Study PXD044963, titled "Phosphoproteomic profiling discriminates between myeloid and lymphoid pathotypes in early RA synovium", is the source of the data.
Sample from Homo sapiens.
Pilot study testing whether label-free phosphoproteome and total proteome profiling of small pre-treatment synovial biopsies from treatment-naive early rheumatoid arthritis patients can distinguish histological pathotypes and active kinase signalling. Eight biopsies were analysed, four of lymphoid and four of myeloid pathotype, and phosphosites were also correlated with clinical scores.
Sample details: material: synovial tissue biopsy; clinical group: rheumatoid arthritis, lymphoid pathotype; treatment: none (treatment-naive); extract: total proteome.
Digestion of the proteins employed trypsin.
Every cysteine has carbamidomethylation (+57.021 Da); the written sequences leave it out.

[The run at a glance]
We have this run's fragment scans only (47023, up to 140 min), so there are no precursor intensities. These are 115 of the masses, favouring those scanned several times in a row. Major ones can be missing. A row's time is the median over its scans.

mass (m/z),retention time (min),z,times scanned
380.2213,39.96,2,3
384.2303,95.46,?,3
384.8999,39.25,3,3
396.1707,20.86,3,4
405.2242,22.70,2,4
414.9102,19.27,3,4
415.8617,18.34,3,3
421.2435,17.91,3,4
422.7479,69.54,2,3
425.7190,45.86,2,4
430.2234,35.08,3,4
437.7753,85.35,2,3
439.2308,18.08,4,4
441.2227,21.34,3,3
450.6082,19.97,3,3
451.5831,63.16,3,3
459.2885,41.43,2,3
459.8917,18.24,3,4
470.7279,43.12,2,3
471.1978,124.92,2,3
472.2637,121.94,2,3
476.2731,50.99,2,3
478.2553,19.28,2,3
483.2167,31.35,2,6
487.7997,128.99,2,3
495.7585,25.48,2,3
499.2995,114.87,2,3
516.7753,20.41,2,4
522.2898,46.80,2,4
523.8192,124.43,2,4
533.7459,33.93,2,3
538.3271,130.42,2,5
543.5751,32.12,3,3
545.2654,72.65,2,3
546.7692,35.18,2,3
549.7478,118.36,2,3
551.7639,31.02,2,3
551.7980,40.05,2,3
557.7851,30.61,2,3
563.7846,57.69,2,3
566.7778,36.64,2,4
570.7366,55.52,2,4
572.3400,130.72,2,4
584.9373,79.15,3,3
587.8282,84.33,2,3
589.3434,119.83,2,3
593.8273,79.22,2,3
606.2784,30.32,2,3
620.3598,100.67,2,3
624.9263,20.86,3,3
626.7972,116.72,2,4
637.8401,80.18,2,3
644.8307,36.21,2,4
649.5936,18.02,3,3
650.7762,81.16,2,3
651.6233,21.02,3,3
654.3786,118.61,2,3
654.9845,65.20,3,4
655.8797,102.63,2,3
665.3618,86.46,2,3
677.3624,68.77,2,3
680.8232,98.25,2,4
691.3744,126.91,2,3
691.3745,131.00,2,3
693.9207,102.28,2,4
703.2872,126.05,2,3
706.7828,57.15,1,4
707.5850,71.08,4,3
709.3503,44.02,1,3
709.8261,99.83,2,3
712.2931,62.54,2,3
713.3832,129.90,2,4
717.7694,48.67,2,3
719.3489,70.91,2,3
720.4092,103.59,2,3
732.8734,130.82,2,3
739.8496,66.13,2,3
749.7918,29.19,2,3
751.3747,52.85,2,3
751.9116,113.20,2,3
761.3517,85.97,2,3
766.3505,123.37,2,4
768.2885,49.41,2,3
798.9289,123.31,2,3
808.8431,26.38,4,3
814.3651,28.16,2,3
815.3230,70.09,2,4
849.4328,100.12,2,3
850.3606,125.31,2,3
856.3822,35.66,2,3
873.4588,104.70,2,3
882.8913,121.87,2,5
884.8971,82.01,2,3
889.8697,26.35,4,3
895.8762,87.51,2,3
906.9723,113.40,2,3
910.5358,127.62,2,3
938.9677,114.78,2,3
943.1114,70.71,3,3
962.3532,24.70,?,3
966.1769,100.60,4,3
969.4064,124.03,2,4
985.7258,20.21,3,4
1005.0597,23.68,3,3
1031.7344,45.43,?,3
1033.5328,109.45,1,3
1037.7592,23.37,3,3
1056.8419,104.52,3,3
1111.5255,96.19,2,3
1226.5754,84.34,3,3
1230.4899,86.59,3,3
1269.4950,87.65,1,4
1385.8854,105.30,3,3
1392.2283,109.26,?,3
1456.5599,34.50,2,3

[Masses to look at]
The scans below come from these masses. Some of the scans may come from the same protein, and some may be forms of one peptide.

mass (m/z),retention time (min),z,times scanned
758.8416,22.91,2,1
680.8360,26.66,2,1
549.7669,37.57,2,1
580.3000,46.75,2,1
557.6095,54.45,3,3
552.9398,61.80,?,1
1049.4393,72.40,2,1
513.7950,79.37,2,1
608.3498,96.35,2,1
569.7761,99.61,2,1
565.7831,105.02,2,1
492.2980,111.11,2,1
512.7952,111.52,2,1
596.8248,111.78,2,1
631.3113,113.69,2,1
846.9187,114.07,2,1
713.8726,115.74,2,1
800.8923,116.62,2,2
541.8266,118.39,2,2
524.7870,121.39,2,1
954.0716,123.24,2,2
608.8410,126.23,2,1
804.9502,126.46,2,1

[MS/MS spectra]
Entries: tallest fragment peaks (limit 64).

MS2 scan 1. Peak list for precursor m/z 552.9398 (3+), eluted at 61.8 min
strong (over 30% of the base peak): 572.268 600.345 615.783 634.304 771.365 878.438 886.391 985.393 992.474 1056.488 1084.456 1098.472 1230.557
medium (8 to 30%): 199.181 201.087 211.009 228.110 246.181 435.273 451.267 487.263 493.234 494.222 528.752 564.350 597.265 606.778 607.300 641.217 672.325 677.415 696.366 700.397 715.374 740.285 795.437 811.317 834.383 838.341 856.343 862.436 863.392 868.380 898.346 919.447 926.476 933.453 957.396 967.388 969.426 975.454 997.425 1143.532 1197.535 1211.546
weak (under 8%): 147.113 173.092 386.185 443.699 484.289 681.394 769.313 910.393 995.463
Sequence: EALLSSAVDHGSDEVK
Conf.: very high
From: T-complex protein 1 subunit beta (CCT2, P78371)
Peak identities: {"y1": 147.113, "y2": 246.181, "y6": 634.304, "y7": 771.365, "y7 2+": 386.185, "y8": 886.391, "y8 2+": 443.699, "y9 2+": 493.234, "y10": 1056.488, "y10 2+": 528.752, "y11": 1143.532, "y11 2+": 572.268, "y12": 1230.557, "y12 2+": 615.783, "y13 2+": 672.325, "b2": 201.087, "y8-H2O": 868.380, "y12-H2O 2+": 606.778, "a2": 173.092}

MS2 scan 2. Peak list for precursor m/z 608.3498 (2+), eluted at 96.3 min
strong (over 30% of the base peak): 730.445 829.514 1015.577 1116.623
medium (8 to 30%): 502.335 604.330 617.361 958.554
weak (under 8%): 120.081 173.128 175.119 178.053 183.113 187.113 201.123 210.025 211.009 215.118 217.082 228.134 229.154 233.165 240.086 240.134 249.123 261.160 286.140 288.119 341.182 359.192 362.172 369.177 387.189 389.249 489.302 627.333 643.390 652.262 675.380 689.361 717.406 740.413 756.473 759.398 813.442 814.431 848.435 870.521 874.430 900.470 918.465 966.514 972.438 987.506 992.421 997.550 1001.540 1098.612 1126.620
Sequence: VTGEVLDILTR
Conf.: very high
From: Flotillin-1 (FLOT1, O75955)
Peak identities: {"y1": 175.119, "y3": 389.249, "y4": 502.335, "y5": 617.361, "y6": 730.445, "y7": 829.514, "y8": 958.554, "y9": 1015.577, "y10": 1116.623, "b2": 201.123, "b4": 387.189, "y10-H2O": 1098.612, "b2-H2O": 183.113, "b3-H2O": 240.134, "b4-H2O": 369.177, "a2": 173.128, "a4": 359.192, "internal GEV": 286.140, "internal TGE": 288.119}

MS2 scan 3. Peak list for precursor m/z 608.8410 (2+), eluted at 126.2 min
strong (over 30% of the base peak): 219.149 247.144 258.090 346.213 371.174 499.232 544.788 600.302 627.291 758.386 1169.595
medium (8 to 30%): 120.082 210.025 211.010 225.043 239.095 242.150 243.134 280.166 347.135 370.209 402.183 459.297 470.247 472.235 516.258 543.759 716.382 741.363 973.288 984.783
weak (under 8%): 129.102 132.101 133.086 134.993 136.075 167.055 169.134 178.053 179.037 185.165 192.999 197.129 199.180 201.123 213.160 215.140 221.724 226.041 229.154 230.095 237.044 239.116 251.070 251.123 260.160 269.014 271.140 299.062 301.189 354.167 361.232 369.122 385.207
Sequence: VFVLPCIQQI
Conf.: very high
From: Flotillin-1 (FLOT1, O75955)
Peak identities: {"y1": 132.101, "y2": 260.160, "y6": 758.386, "b2": 247.144, "b3": 346.213, "b4": 459.297, "b6": 716.382, "y2-H2O": 242.150, "y2-NH3": 243.134, "y3-H2O": 370.209, "y6-NH3": 741.363, "a2": 219.149, "internal LPC": 371.174, "internal CIQ": 402.183, "internal VLPC": 470.247, "internal PCIQ": 499.232, "internal PCIQQ": 627.291, "F immonium": 120.082}

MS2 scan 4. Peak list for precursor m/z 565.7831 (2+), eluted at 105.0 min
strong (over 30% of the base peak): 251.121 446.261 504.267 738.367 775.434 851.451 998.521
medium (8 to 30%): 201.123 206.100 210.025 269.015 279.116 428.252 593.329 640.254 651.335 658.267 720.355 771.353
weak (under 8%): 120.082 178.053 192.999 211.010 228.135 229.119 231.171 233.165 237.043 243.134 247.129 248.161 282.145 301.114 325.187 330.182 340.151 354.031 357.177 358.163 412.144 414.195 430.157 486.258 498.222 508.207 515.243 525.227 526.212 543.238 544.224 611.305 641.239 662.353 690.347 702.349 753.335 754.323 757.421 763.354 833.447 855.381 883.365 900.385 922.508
Sequence: DLEGENIEIV
Conf.: very high
From: Heterogeneous nuclear ribonucleoprotein Q (SYNCRIP, O60506)
Peak identities: {"y2": 231.171, "b2": 229.119, "b3": 358.163, "b5": 544.224, "b6": 658.267, "b7": 771.353, "b8": 900.385, "y9-NH3": 998.521, "b3-H2O": 340.151, "b5-H2O": 526.212, "b6-H2O": 640.254, "b6-NH3": 641.239, "b7-H2O": 753.335, "b7-NH3": 754.323, "b8-NH3": 883.365, "a2": 201.123, "internal GEN": 301.114, "internal ENI": 357.177, "internal EGEN": 430.157}

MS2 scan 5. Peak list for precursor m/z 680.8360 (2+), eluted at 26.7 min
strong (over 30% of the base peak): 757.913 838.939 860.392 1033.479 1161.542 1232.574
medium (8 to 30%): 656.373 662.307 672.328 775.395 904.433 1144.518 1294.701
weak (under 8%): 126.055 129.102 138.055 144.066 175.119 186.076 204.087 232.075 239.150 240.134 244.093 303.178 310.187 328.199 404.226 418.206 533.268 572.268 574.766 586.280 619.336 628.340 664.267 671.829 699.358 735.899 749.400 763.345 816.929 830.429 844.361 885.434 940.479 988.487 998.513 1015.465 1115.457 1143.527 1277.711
Sequence: KAQQ[Deamidated]ELEEQTR
Conf.: very high
From: Moesin (MSN, P26038)
Peak identities: {"y1": 175.119, "y3": 404.226, "y4": 533.268, "y5": 662.307, "y6": 775.395, "y7": 904.433, "y8": 1033.479, "y9": 1161.542, "y10": 1232.574, "b3": 328.199, "b5": 586.280, "b6": 699.358, "y8-H2O": 1015.465, "y9-H2O": 1143.527, "y9-NH3": 1144.518, "y9-H2O 2+": 572.268, "b3-H2O": 310.187, "precursor-H2O 2+": 671.829, "precursor-NH3 2+": 672.328}

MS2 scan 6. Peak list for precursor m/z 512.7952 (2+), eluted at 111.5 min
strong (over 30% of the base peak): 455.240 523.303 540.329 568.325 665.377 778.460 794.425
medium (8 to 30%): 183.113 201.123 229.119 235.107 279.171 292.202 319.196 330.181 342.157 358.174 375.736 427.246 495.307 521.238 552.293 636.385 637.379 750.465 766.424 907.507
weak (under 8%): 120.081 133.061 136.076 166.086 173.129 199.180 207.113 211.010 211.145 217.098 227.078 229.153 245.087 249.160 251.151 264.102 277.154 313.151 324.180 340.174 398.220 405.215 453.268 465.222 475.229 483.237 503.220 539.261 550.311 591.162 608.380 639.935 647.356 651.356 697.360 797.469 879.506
Sequence: LGFHLPLEV
Conf.: high
From: Plectin (PLEC, Q15149)
Peak identities: {"b4": 455.240, "b5": 568.325, "b6": 665.377, "b7": 778.460, "b8": 907.507, "y2-H2O": 229.119, "b5-H2O": 550.311, "a4": 427.246, "a5": 540.329, "a6": 637.379, "a7": 750.465, "a8": 879.506, "internal GFH": 342.157, "internal FHL": 398.220, "internal LPLE": 453.268, "F immonium": 120.081}

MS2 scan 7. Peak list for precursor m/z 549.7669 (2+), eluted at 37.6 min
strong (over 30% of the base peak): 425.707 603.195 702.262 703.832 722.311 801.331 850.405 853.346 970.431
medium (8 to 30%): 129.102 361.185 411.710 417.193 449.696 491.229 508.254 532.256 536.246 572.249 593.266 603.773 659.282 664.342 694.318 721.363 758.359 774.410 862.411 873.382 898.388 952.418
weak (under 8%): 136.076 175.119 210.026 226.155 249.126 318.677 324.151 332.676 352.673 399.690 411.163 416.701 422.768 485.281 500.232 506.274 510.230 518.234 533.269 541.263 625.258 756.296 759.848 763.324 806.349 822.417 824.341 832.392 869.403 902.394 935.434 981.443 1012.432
Sequence: KPDVSHGEMV
Conf.: very high
From: C4b-binding protein alpha chain (C4BPA, P04003)
Peak identities: {"y2": 249.126, "y5": 572.249, "y6": 659.282, "y8": 873.382, "y9": 970.431, "b2": 226.155, "b6": 664.342, "b6 2+": 332.676, "b7": 721.363, "b7 2+": 361.185, "b8": 850.405, "b8 2+": 425.707, "b9": 981.443, "b9 2+": 491.229, "y9-H2O": 952.418, "b7-NH3 2+": 352.673, "b8-H2O": 832.392, "b8-H2O 2+": 416.701, "b8-NH3 2+": 417.193, "internal SHGE": 411.163, "internal PDVSH": 536.246, "internal PDVSHG": 593.266}

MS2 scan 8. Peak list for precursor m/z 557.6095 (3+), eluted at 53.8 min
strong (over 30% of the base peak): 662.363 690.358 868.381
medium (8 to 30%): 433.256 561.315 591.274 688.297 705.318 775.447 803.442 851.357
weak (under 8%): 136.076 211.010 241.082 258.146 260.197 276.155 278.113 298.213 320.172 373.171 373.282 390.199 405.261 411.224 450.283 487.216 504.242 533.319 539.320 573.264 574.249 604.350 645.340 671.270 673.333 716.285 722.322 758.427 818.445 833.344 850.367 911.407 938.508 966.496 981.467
Sequence: QQ[Deamidated]DETHKLESWLR
Conf.: low
Lower-ranked matches: Q[Deamidated]QDETHKLESWLR - very low
From: Testis-expressed protein 10 (TEX10, Q9NXF1), if the peptide is right
Peak identities (best match): {"y4": 561.315, "y5": 690.358, "y6": 803.442, "b7": 868.381, "b8": 981.467, "y5-NH3": 673.333, "b2-NH3": 241.082, "b7-H2O": 850.367, "b7-NH3": 851.357}

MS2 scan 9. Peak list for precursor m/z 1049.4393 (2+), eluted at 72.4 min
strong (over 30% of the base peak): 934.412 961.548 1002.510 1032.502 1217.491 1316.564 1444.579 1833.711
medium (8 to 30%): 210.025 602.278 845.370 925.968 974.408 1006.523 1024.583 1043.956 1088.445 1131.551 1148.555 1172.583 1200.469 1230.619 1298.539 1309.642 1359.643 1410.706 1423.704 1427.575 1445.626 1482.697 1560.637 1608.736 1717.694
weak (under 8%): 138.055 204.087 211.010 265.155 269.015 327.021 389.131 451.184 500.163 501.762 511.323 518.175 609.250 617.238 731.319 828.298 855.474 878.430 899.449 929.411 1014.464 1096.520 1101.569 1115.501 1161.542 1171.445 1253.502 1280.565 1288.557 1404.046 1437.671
Sequence: SKSSPDENENEVEDSADFV
Conf.: very high
From: Guanylate-binding protein 1 (GBP1, P32455)
Peak identities: {"y2": 265.155, "y11": 1253.502, "b6": 602.278, "b7": 731.319, "b8": 845.370, "b9": 974.408, "b10": 1088.445, "b11": 1217.491, "b11 2+": 609.250, "b12": 1316.564, "b13": 1445.626, "b14": 1560.637, "b17": 1833.711, "b11-NH3": 1200.469, "b12-H2O": 1298.539, "b13-H2O": 1427.575, "internal DSAD": 389.131}

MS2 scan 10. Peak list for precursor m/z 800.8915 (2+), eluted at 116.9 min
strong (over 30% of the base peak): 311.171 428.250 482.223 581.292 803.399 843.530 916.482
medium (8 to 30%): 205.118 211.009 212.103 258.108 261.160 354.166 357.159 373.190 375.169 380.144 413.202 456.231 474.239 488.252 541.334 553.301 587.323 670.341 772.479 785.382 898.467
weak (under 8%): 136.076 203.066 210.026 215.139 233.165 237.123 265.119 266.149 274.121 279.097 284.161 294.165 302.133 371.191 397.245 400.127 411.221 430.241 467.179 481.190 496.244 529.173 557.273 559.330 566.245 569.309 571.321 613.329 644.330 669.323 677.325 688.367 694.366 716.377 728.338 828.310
Sequence: LTCLVTDLTTYDSV
Conf.: very high
From: Immunoglobulin heavy constant mu (IGHM, P01871) (or a close relative)
Peak identities: {"y2": 205.118, "b2": 215.139, "b3": 375.169, "b4": 488.252, "b5": 587.323, "b6": 688.367, "b7": 803.399, "b8": 916.482, "y3-H2O": 302.133, "y5-H2O": 566.245, "b3-H2O": 357.159, "b5-H2O": 569.309, "b7-H2O": 785.382, "b8-H2O": 898.467, "a5": 559.330, "internal CLV": 373.190, "internal TYD": 380.144, "internal TYDS": 467.179, "internal TCLV": 474.239, "internal TTYD": 481.190, "Y immonium": 136.076}

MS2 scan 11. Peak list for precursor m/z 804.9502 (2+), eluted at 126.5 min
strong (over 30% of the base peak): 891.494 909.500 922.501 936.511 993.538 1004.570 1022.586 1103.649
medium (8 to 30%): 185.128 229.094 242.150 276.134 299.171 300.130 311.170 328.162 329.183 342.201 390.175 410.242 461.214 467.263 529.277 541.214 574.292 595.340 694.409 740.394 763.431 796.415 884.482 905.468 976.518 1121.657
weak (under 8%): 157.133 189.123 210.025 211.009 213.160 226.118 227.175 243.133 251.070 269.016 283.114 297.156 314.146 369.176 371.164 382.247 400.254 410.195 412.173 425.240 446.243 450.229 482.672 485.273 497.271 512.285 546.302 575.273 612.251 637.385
Sequence: ALGSVGPVDLLVNNAAV
Conf.: very high
From: L-xylulose reductase (DCXR, Q7Z4W1)
Peak identities: {"y2": 189.123, "b2": 185.128, "b3": 242.150, "b4": 329.183, "b6": 485.273, "b9": 796.415, "b10": 909.500, "b11": 1022.586, "b12": 1121.657, "b4-H2O": 311.170, "b5-H2O": 410.242, "b6-H2O": 467.263, "b10-H2O": 891.494, "b11-H2O": 1004.570, "b12-H2O": 1103.649, "a2": 157.133, "internal LV": 213.160, "internal LL": 227.175, "internal NN": 229.094, "internal NNA": 300.130, "internal VNN": 328.162, "internal DLL": 342.201, "internal GPVD": 369.176, "internal NNAA": 371.164, "internal PVDL": 425.240}

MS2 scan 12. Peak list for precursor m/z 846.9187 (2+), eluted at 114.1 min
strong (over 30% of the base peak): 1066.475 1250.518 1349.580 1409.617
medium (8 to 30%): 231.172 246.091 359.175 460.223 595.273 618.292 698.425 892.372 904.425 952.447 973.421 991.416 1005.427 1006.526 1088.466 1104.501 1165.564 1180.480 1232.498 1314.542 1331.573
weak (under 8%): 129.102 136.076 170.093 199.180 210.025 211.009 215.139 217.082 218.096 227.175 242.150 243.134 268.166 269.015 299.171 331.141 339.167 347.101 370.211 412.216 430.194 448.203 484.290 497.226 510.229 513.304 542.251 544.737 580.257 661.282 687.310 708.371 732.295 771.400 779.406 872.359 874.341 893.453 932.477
Sequence: NMITGTSQADCAVLIV
Conf.: very high
From: Elongation factor 1-alpha 1 (EEF1A1, P68104) (or a close relative)
Peak identities: {"y2": 231.172, "b2": 246.091, "b3": 359.175, "b4": 460.223, "b6": 618.292, "b9": 904.425, "b12": 1250.518, "b13": 1349.580, "y7-H2O": 771.400, "b7-H2O": 687.310, "b12-H2O": 1232.498, "b13-H2O": 1331.573, "a2": 218.096, "internal LI-CO": 199.180, "internal IT": 215.139, "internal LI": 227.175, "internal ADC": 347.101}

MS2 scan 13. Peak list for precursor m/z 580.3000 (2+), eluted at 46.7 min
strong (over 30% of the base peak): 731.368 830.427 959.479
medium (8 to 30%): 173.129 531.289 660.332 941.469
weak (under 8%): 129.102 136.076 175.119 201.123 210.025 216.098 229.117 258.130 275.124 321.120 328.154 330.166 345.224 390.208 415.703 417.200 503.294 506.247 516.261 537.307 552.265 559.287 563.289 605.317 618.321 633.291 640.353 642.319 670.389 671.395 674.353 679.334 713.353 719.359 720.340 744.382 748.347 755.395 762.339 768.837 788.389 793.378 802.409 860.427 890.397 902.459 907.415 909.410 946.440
Sequence: TVEVAEGEAVR
Conf.: very high
From: Protein LYRIC (MTDH, Q86UE4)
Peak identities: {"y1": 175.119, "y3": 345.224, "y5": 531.289, "y6": 660.332, "y7": 731.368, "y9": 959.479, "b2": 201.123, "b3": 330.166, "y6-H2O": 642.319, "y7-H2O": 713.353, "y9-H2O": 941.469, "a2": 173.129, "internal VE": 229.117}

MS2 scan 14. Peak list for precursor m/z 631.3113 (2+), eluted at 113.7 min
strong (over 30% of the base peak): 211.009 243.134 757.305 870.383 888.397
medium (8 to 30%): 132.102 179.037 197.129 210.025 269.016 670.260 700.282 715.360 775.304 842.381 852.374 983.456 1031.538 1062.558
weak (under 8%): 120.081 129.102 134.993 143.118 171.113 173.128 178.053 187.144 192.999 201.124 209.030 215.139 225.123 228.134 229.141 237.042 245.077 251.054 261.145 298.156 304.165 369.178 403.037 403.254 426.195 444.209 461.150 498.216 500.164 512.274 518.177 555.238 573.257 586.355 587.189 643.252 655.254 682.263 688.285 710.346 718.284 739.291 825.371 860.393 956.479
Sequence: GLGTDEDSLIEI
Conf.: very high
From: Annexin A2 (ANXA2, P07355) (or a close relative)
Peak identities: {"y1": 132.102, "y2": 261.145, "b2": 171.113, "b3": 228.134, "b5": 444.209, "b6": 573.257, "b7": 688.285, "b8": 775.304, "b9": 888.397, "y2-H2O": 243.134, "b5-H2O": 426.195, "b6-H2O": 555.238, "b8-H2O": 757.305, "b9-H2O": 870.383, "a2": 143.118, "internal TDED": 461.150}

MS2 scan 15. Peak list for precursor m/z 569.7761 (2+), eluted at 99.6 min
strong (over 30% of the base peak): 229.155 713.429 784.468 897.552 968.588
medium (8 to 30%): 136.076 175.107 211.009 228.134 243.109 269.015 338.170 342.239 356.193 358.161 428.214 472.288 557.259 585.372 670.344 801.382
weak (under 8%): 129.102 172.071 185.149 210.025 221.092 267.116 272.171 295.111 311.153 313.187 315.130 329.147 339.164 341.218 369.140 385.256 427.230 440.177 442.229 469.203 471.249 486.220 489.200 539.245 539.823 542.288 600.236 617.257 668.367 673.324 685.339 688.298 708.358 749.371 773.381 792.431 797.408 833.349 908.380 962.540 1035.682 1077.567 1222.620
Sequence: IAQDLEMYGV
Conf.: moderate
From: Moesin (MSN, P26038) (or a close relative), if the peptide is right
Peak identities: {"y2": 175.107, "y3": 338.170, "b3": 313.187, "b4": 428.214, "b6": 670.344, "b7": 801.382, "a7": 773.381, "Y immonium": 136.076}

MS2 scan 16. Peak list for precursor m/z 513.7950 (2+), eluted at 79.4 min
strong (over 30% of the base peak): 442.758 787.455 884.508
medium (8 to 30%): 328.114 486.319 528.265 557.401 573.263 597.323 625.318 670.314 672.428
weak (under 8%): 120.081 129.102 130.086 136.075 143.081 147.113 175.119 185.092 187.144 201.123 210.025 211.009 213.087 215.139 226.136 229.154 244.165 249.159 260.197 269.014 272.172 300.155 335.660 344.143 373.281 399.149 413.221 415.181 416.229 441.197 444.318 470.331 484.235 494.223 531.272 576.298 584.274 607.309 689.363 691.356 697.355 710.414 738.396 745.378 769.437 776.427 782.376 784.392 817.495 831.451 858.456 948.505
Sequence: AAPDDLALLK
Conf.: very high
From: Protein LYRIC (MTDH, Q86UE4)
Peak identities: {"y1": 147.113, "y2": 260.197, "y3": 373.281, "y4": 444.318, "y5": 557.401, "y6": 672.428, "y7": 787.455, "y8": 884.508, "y8 2+": 442.758, "b2": 143.081, "y1-H2O": 129.102, "y1-NH3": 130.086, "internal PD-CO": 185.092, "internal PD": 213.087, "internal DLA": 300.155, "internal PDD": 328.114, "internal DDL": 344.143, "internal APDD": 399.149, "internal DDLA": 415.181, "internal PDDL": 441.197, "internal PDDLAL": 625.318}

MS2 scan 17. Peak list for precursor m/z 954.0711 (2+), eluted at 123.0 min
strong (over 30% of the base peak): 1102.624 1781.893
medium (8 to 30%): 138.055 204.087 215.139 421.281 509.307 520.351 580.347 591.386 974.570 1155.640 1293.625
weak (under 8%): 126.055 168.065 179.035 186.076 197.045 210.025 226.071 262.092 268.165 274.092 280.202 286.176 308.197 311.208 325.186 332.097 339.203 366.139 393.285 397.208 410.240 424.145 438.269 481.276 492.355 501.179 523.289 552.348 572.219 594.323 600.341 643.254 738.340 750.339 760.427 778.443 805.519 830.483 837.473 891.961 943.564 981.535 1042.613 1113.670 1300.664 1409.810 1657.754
Sequence: APAVAVAPTPVQPPIIVAPV
Conf.: very high
From: Ribosome-binding protein 1 (RRBP1, Q9P2E9)
Peak identities: {"y2": 215.139, "y3": 286.176, "y8": 805.519, "b4": 339.203, "b5": 410.240, "b6": 509.307, "b7": 580.347, "b9": 778.443, "b11": 974.570, "b12": 1102.624, "b15": 1409.810, "y3-H2O": 268.165, "b9-H2O": 760.427, "a4": 311.208, "a7": 552.348, "internal PPI": 308.197, "internal PVQ": 325.186, "internal PPII": 421.281, "internal PAVAV": 438.269, "internal PPIIV": 520.351, "internal PTPVQ": 523.289, "internal PPIIVA": 591.386}

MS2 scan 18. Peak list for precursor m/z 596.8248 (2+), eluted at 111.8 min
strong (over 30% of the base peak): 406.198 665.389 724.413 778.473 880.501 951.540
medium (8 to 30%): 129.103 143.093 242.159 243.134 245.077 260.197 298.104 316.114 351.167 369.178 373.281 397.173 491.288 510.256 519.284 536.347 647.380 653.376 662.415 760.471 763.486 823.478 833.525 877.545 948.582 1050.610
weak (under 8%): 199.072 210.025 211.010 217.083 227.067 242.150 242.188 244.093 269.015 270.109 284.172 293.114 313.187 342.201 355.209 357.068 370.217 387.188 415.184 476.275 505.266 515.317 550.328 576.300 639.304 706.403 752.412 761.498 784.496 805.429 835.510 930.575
Sequence: EDAVLEYLKI
Conf.: very high
From: Moesin (MSN, P26038)
Peak identities: {"y2": 260.197, "y3": 373.281, "y4": 536.347, "y5": 665.389, "y6": 778.473, "y7": 877.545, "y8": 948.582, "b2": 245.077, "b3": 316.114, "b4": 415.184, "y2-H2O": 242.188, "y5-H2O": 647.380, "y6-H2O": 760.471, "y8-H2O": 930.575, "b2-H2O": 227.067, "b3-H2O": 298.104, "b4-H2O": 397.173, "b5-H2O": 510.256, "b6-H2O": 639.304, "a2": 217.083, "a4": 387.188, "internal VLE": 342.201, "internal LEY": 406.198, "internal VLEY": 505.266, "internal LEYL": 519.284}

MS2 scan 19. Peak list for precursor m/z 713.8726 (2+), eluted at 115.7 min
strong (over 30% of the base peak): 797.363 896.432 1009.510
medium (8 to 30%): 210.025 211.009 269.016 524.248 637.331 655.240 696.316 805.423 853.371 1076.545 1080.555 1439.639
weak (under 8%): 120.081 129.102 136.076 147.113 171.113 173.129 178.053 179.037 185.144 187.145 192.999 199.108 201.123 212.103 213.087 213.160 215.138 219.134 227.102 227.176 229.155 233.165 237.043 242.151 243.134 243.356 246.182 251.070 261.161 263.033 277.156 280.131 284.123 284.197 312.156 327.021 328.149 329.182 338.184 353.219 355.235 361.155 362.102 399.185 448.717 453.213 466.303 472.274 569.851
Sequence: SLHDALCVLAQTV
Conf.: very high
From: T-complex protein 1 subunit beta (CCT2, P78371)
Peak identities: {"y2": 219.134, "b2": 201.123, "b3": 338.184, "b4": 453.213, "b5": 524.248, "b6": 637.331, "b7": 797.363, "b7 2+": 399.185, "b8": 896.432, "b8 2+": 448.717, "b9": 1009.510, "b10": 1080.555, "y3-H2O": 329.182, "a2": 173.129, "internal VL": 213.160, "internal VLA": 284.197}

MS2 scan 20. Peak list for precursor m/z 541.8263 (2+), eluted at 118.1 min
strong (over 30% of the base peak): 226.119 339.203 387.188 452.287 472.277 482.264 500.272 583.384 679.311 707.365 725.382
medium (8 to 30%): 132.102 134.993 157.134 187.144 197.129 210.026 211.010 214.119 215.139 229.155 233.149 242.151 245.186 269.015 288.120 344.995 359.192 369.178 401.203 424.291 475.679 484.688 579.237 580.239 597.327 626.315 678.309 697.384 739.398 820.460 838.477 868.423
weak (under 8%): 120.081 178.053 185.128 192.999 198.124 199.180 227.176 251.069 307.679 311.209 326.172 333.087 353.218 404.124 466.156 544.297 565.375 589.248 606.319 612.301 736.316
Sequence: ITEGVPQLLI
Conf.: very high
From: Collagen alpha-3(VI) chain (COL6A3, P12111)
Peak identities: {"y1": 132.102, "y2": 245.186, "y5": 583.384, "b2": 215.139, "b4": 401.203, "b5": 500.272, "b6": 597.327, "b7": 725.382, "y2-H2O": 227.176, "b2-H2O": 197.129, "b3-H2O": 326.172, "b5-H2O": 482.264, "b8-H2O": 820.460, "a2": 187.144, "a5": 472.277, "a7": 697.384, "internal TEG": 288.120, "internal PQL": 339.203, "internal TEGV": 387.188, "internal PQLL": 452.287}

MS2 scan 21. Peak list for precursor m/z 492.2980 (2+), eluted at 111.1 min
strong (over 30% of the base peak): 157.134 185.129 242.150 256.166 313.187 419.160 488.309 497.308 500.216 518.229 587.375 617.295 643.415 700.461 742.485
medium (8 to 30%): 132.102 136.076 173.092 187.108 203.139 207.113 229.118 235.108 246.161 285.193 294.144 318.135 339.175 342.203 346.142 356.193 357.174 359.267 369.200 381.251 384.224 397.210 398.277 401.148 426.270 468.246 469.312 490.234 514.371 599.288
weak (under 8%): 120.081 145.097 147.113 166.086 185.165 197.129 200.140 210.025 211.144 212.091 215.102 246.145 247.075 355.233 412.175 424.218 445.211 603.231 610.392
Sequence: ALALGALQNI
Conf.: very high
From: Collagen alpha-1(XII) chain (COL12A1, Q99715)
Peak identities: {"y1": 132.102, "y2": 246.145, "b2": 185.129, "b3": 256.166, "b5": 426.270, "b6": 497.308, "b7": 610.392, "y2-NH3": 229.118, "y3-H2O": 356.193, "y3-NH3": 357.174, "a2": 157.134, "a5": 398.277, "a6": 469.312}

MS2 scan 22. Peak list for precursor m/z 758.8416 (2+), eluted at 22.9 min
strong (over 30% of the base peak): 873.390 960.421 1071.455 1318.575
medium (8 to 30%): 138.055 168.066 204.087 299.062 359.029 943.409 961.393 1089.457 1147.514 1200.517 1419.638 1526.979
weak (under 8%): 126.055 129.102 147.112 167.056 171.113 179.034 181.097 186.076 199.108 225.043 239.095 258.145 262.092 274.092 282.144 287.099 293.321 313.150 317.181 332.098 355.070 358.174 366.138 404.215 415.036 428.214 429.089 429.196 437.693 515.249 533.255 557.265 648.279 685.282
Sequence: PTTQQ[Deamidated]SPQDEQEK
Conf.: very high
From: Vacuolar protein sorting-associated protein 35 (VPS35, Q96QK1)
Peak identities: {"y1": 147.112, "y3": 404.215, "y4": 533.255, "y5": 648.279, "y7": 873.390, "y8": 960.421, "y9": 1089.457, "y11": 1318.575, "y12": 1419.638, "b2": 199.108, "b4": 428.214, "b5": 557.265, "y1-H2O": 129.102, "y2-H2O": 258.145, "y4-H2O": 515.249, "y8-NH3": 943.409, "y9-H2O": 1071.455, "y10-NH3": 1200.517, "b2-H2O": 181.097, "b3-H2O": 282.144, "a2": 171.113, "internal SPQ": 313.150}

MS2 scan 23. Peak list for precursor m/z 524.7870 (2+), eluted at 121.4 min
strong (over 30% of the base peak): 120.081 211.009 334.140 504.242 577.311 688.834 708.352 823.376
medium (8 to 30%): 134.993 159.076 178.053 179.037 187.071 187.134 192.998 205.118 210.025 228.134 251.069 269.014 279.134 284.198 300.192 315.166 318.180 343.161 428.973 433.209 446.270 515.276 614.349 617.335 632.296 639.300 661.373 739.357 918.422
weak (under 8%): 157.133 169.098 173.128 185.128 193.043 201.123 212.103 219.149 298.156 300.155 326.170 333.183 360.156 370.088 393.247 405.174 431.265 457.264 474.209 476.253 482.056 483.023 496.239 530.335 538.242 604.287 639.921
Sequence: DAFVAIVQSV
Conf.: very high
From: Annexin A6 (ANXA6, P08133)
Peak identities: {"y2": 205.118, "b2": 187.071, "b3": 334.140, "b4": 433.209, "b5": 504.242, "b6": 617.335, "y3-H2O": 315.166, "a2": 159.076, "a5": 476.253, "internal VAI": 284.198, "internal AFV": 318.180, "internal FVAI": 431.265, "F immonium": 120.081}

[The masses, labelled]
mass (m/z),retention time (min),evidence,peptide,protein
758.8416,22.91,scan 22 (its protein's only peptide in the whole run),PTTQQ[Deamidated]SPQDEQEK,VPS35 (rests on one peptide)
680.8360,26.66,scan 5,KAQQ[Deamidated]ELEEQTR,MSN
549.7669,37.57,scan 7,KPDVSHGEMV,C4BPA
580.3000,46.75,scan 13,TVEVAEGEAVR,MTDH
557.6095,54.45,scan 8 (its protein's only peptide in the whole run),QQ[Deamidated]DETHKLESWLR (only a guess),"TEX10, if the peptide is right (rests on one peptide)"
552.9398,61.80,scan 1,EALLSSAVDHGSDEVK,CCT2
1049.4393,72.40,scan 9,SKSSPDENENEVEDSADFV,GBP1
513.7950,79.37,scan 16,AAPDDLALLK,MTDH
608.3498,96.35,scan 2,VTGEVLDILTR,FLOT1
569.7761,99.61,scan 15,IAQDLEMYGV (uncertain),"MSN (or a close relative), if the peptide is right"
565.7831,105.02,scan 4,DLEGENIEIV,SYNCRIP
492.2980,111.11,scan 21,ALALGALQNI,COL12A1
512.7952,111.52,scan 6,LGFHLPLEV,PLEC
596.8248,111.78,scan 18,EDAVLEYLKI,MSN
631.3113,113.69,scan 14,GLGTDEDSLIEI,ANXA2 (or a close relative)
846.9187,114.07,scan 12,NMITGTSQADCAVLIV,EEF1A1 (or a close relative)
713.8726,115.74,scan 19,SLHDALCVLAQTV,CCT2
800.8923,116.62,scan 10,LTCLVTDLTTYDSV,IGHM (or a close relative)
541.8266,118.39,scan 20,ITEGVPQLLI,COL6A3
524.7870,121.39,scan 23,DAFVAIVQSV,ANXA6
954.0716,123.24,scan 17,APAVAVAPTPVQPPIIVAPV,RRBP1
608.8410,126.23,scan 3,VFVLPCIQQI,FLOT1
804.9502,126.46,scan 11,ALGSVGPVDLLVNNAAV,DCXR

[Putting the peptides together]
- Scans 1 and 19: 2 peptides of T-complex protein 1 subunit beta (CCT2, P78371). These scans cover residues 139-154 and 389-401 of its 535 residues.
- Scans 2 and 3: 2 peptides of Flotillin-1 (FLOT1, O75955). These scans cover residues 29-38 and 393-403 of its 427 residues.
- Scans 5 and 18: 2 peptides of Moesin (MSN, P26038). These scans cover residues 185-194 and 360-370 of its 577 residues. Scan 15 may belong here too.
- Scans 13 and 16: 2 peptides of Protein LYRIC (MTDH, Q86UE4). These scans cover residues 98-107 and 132-142 of its 582 residues.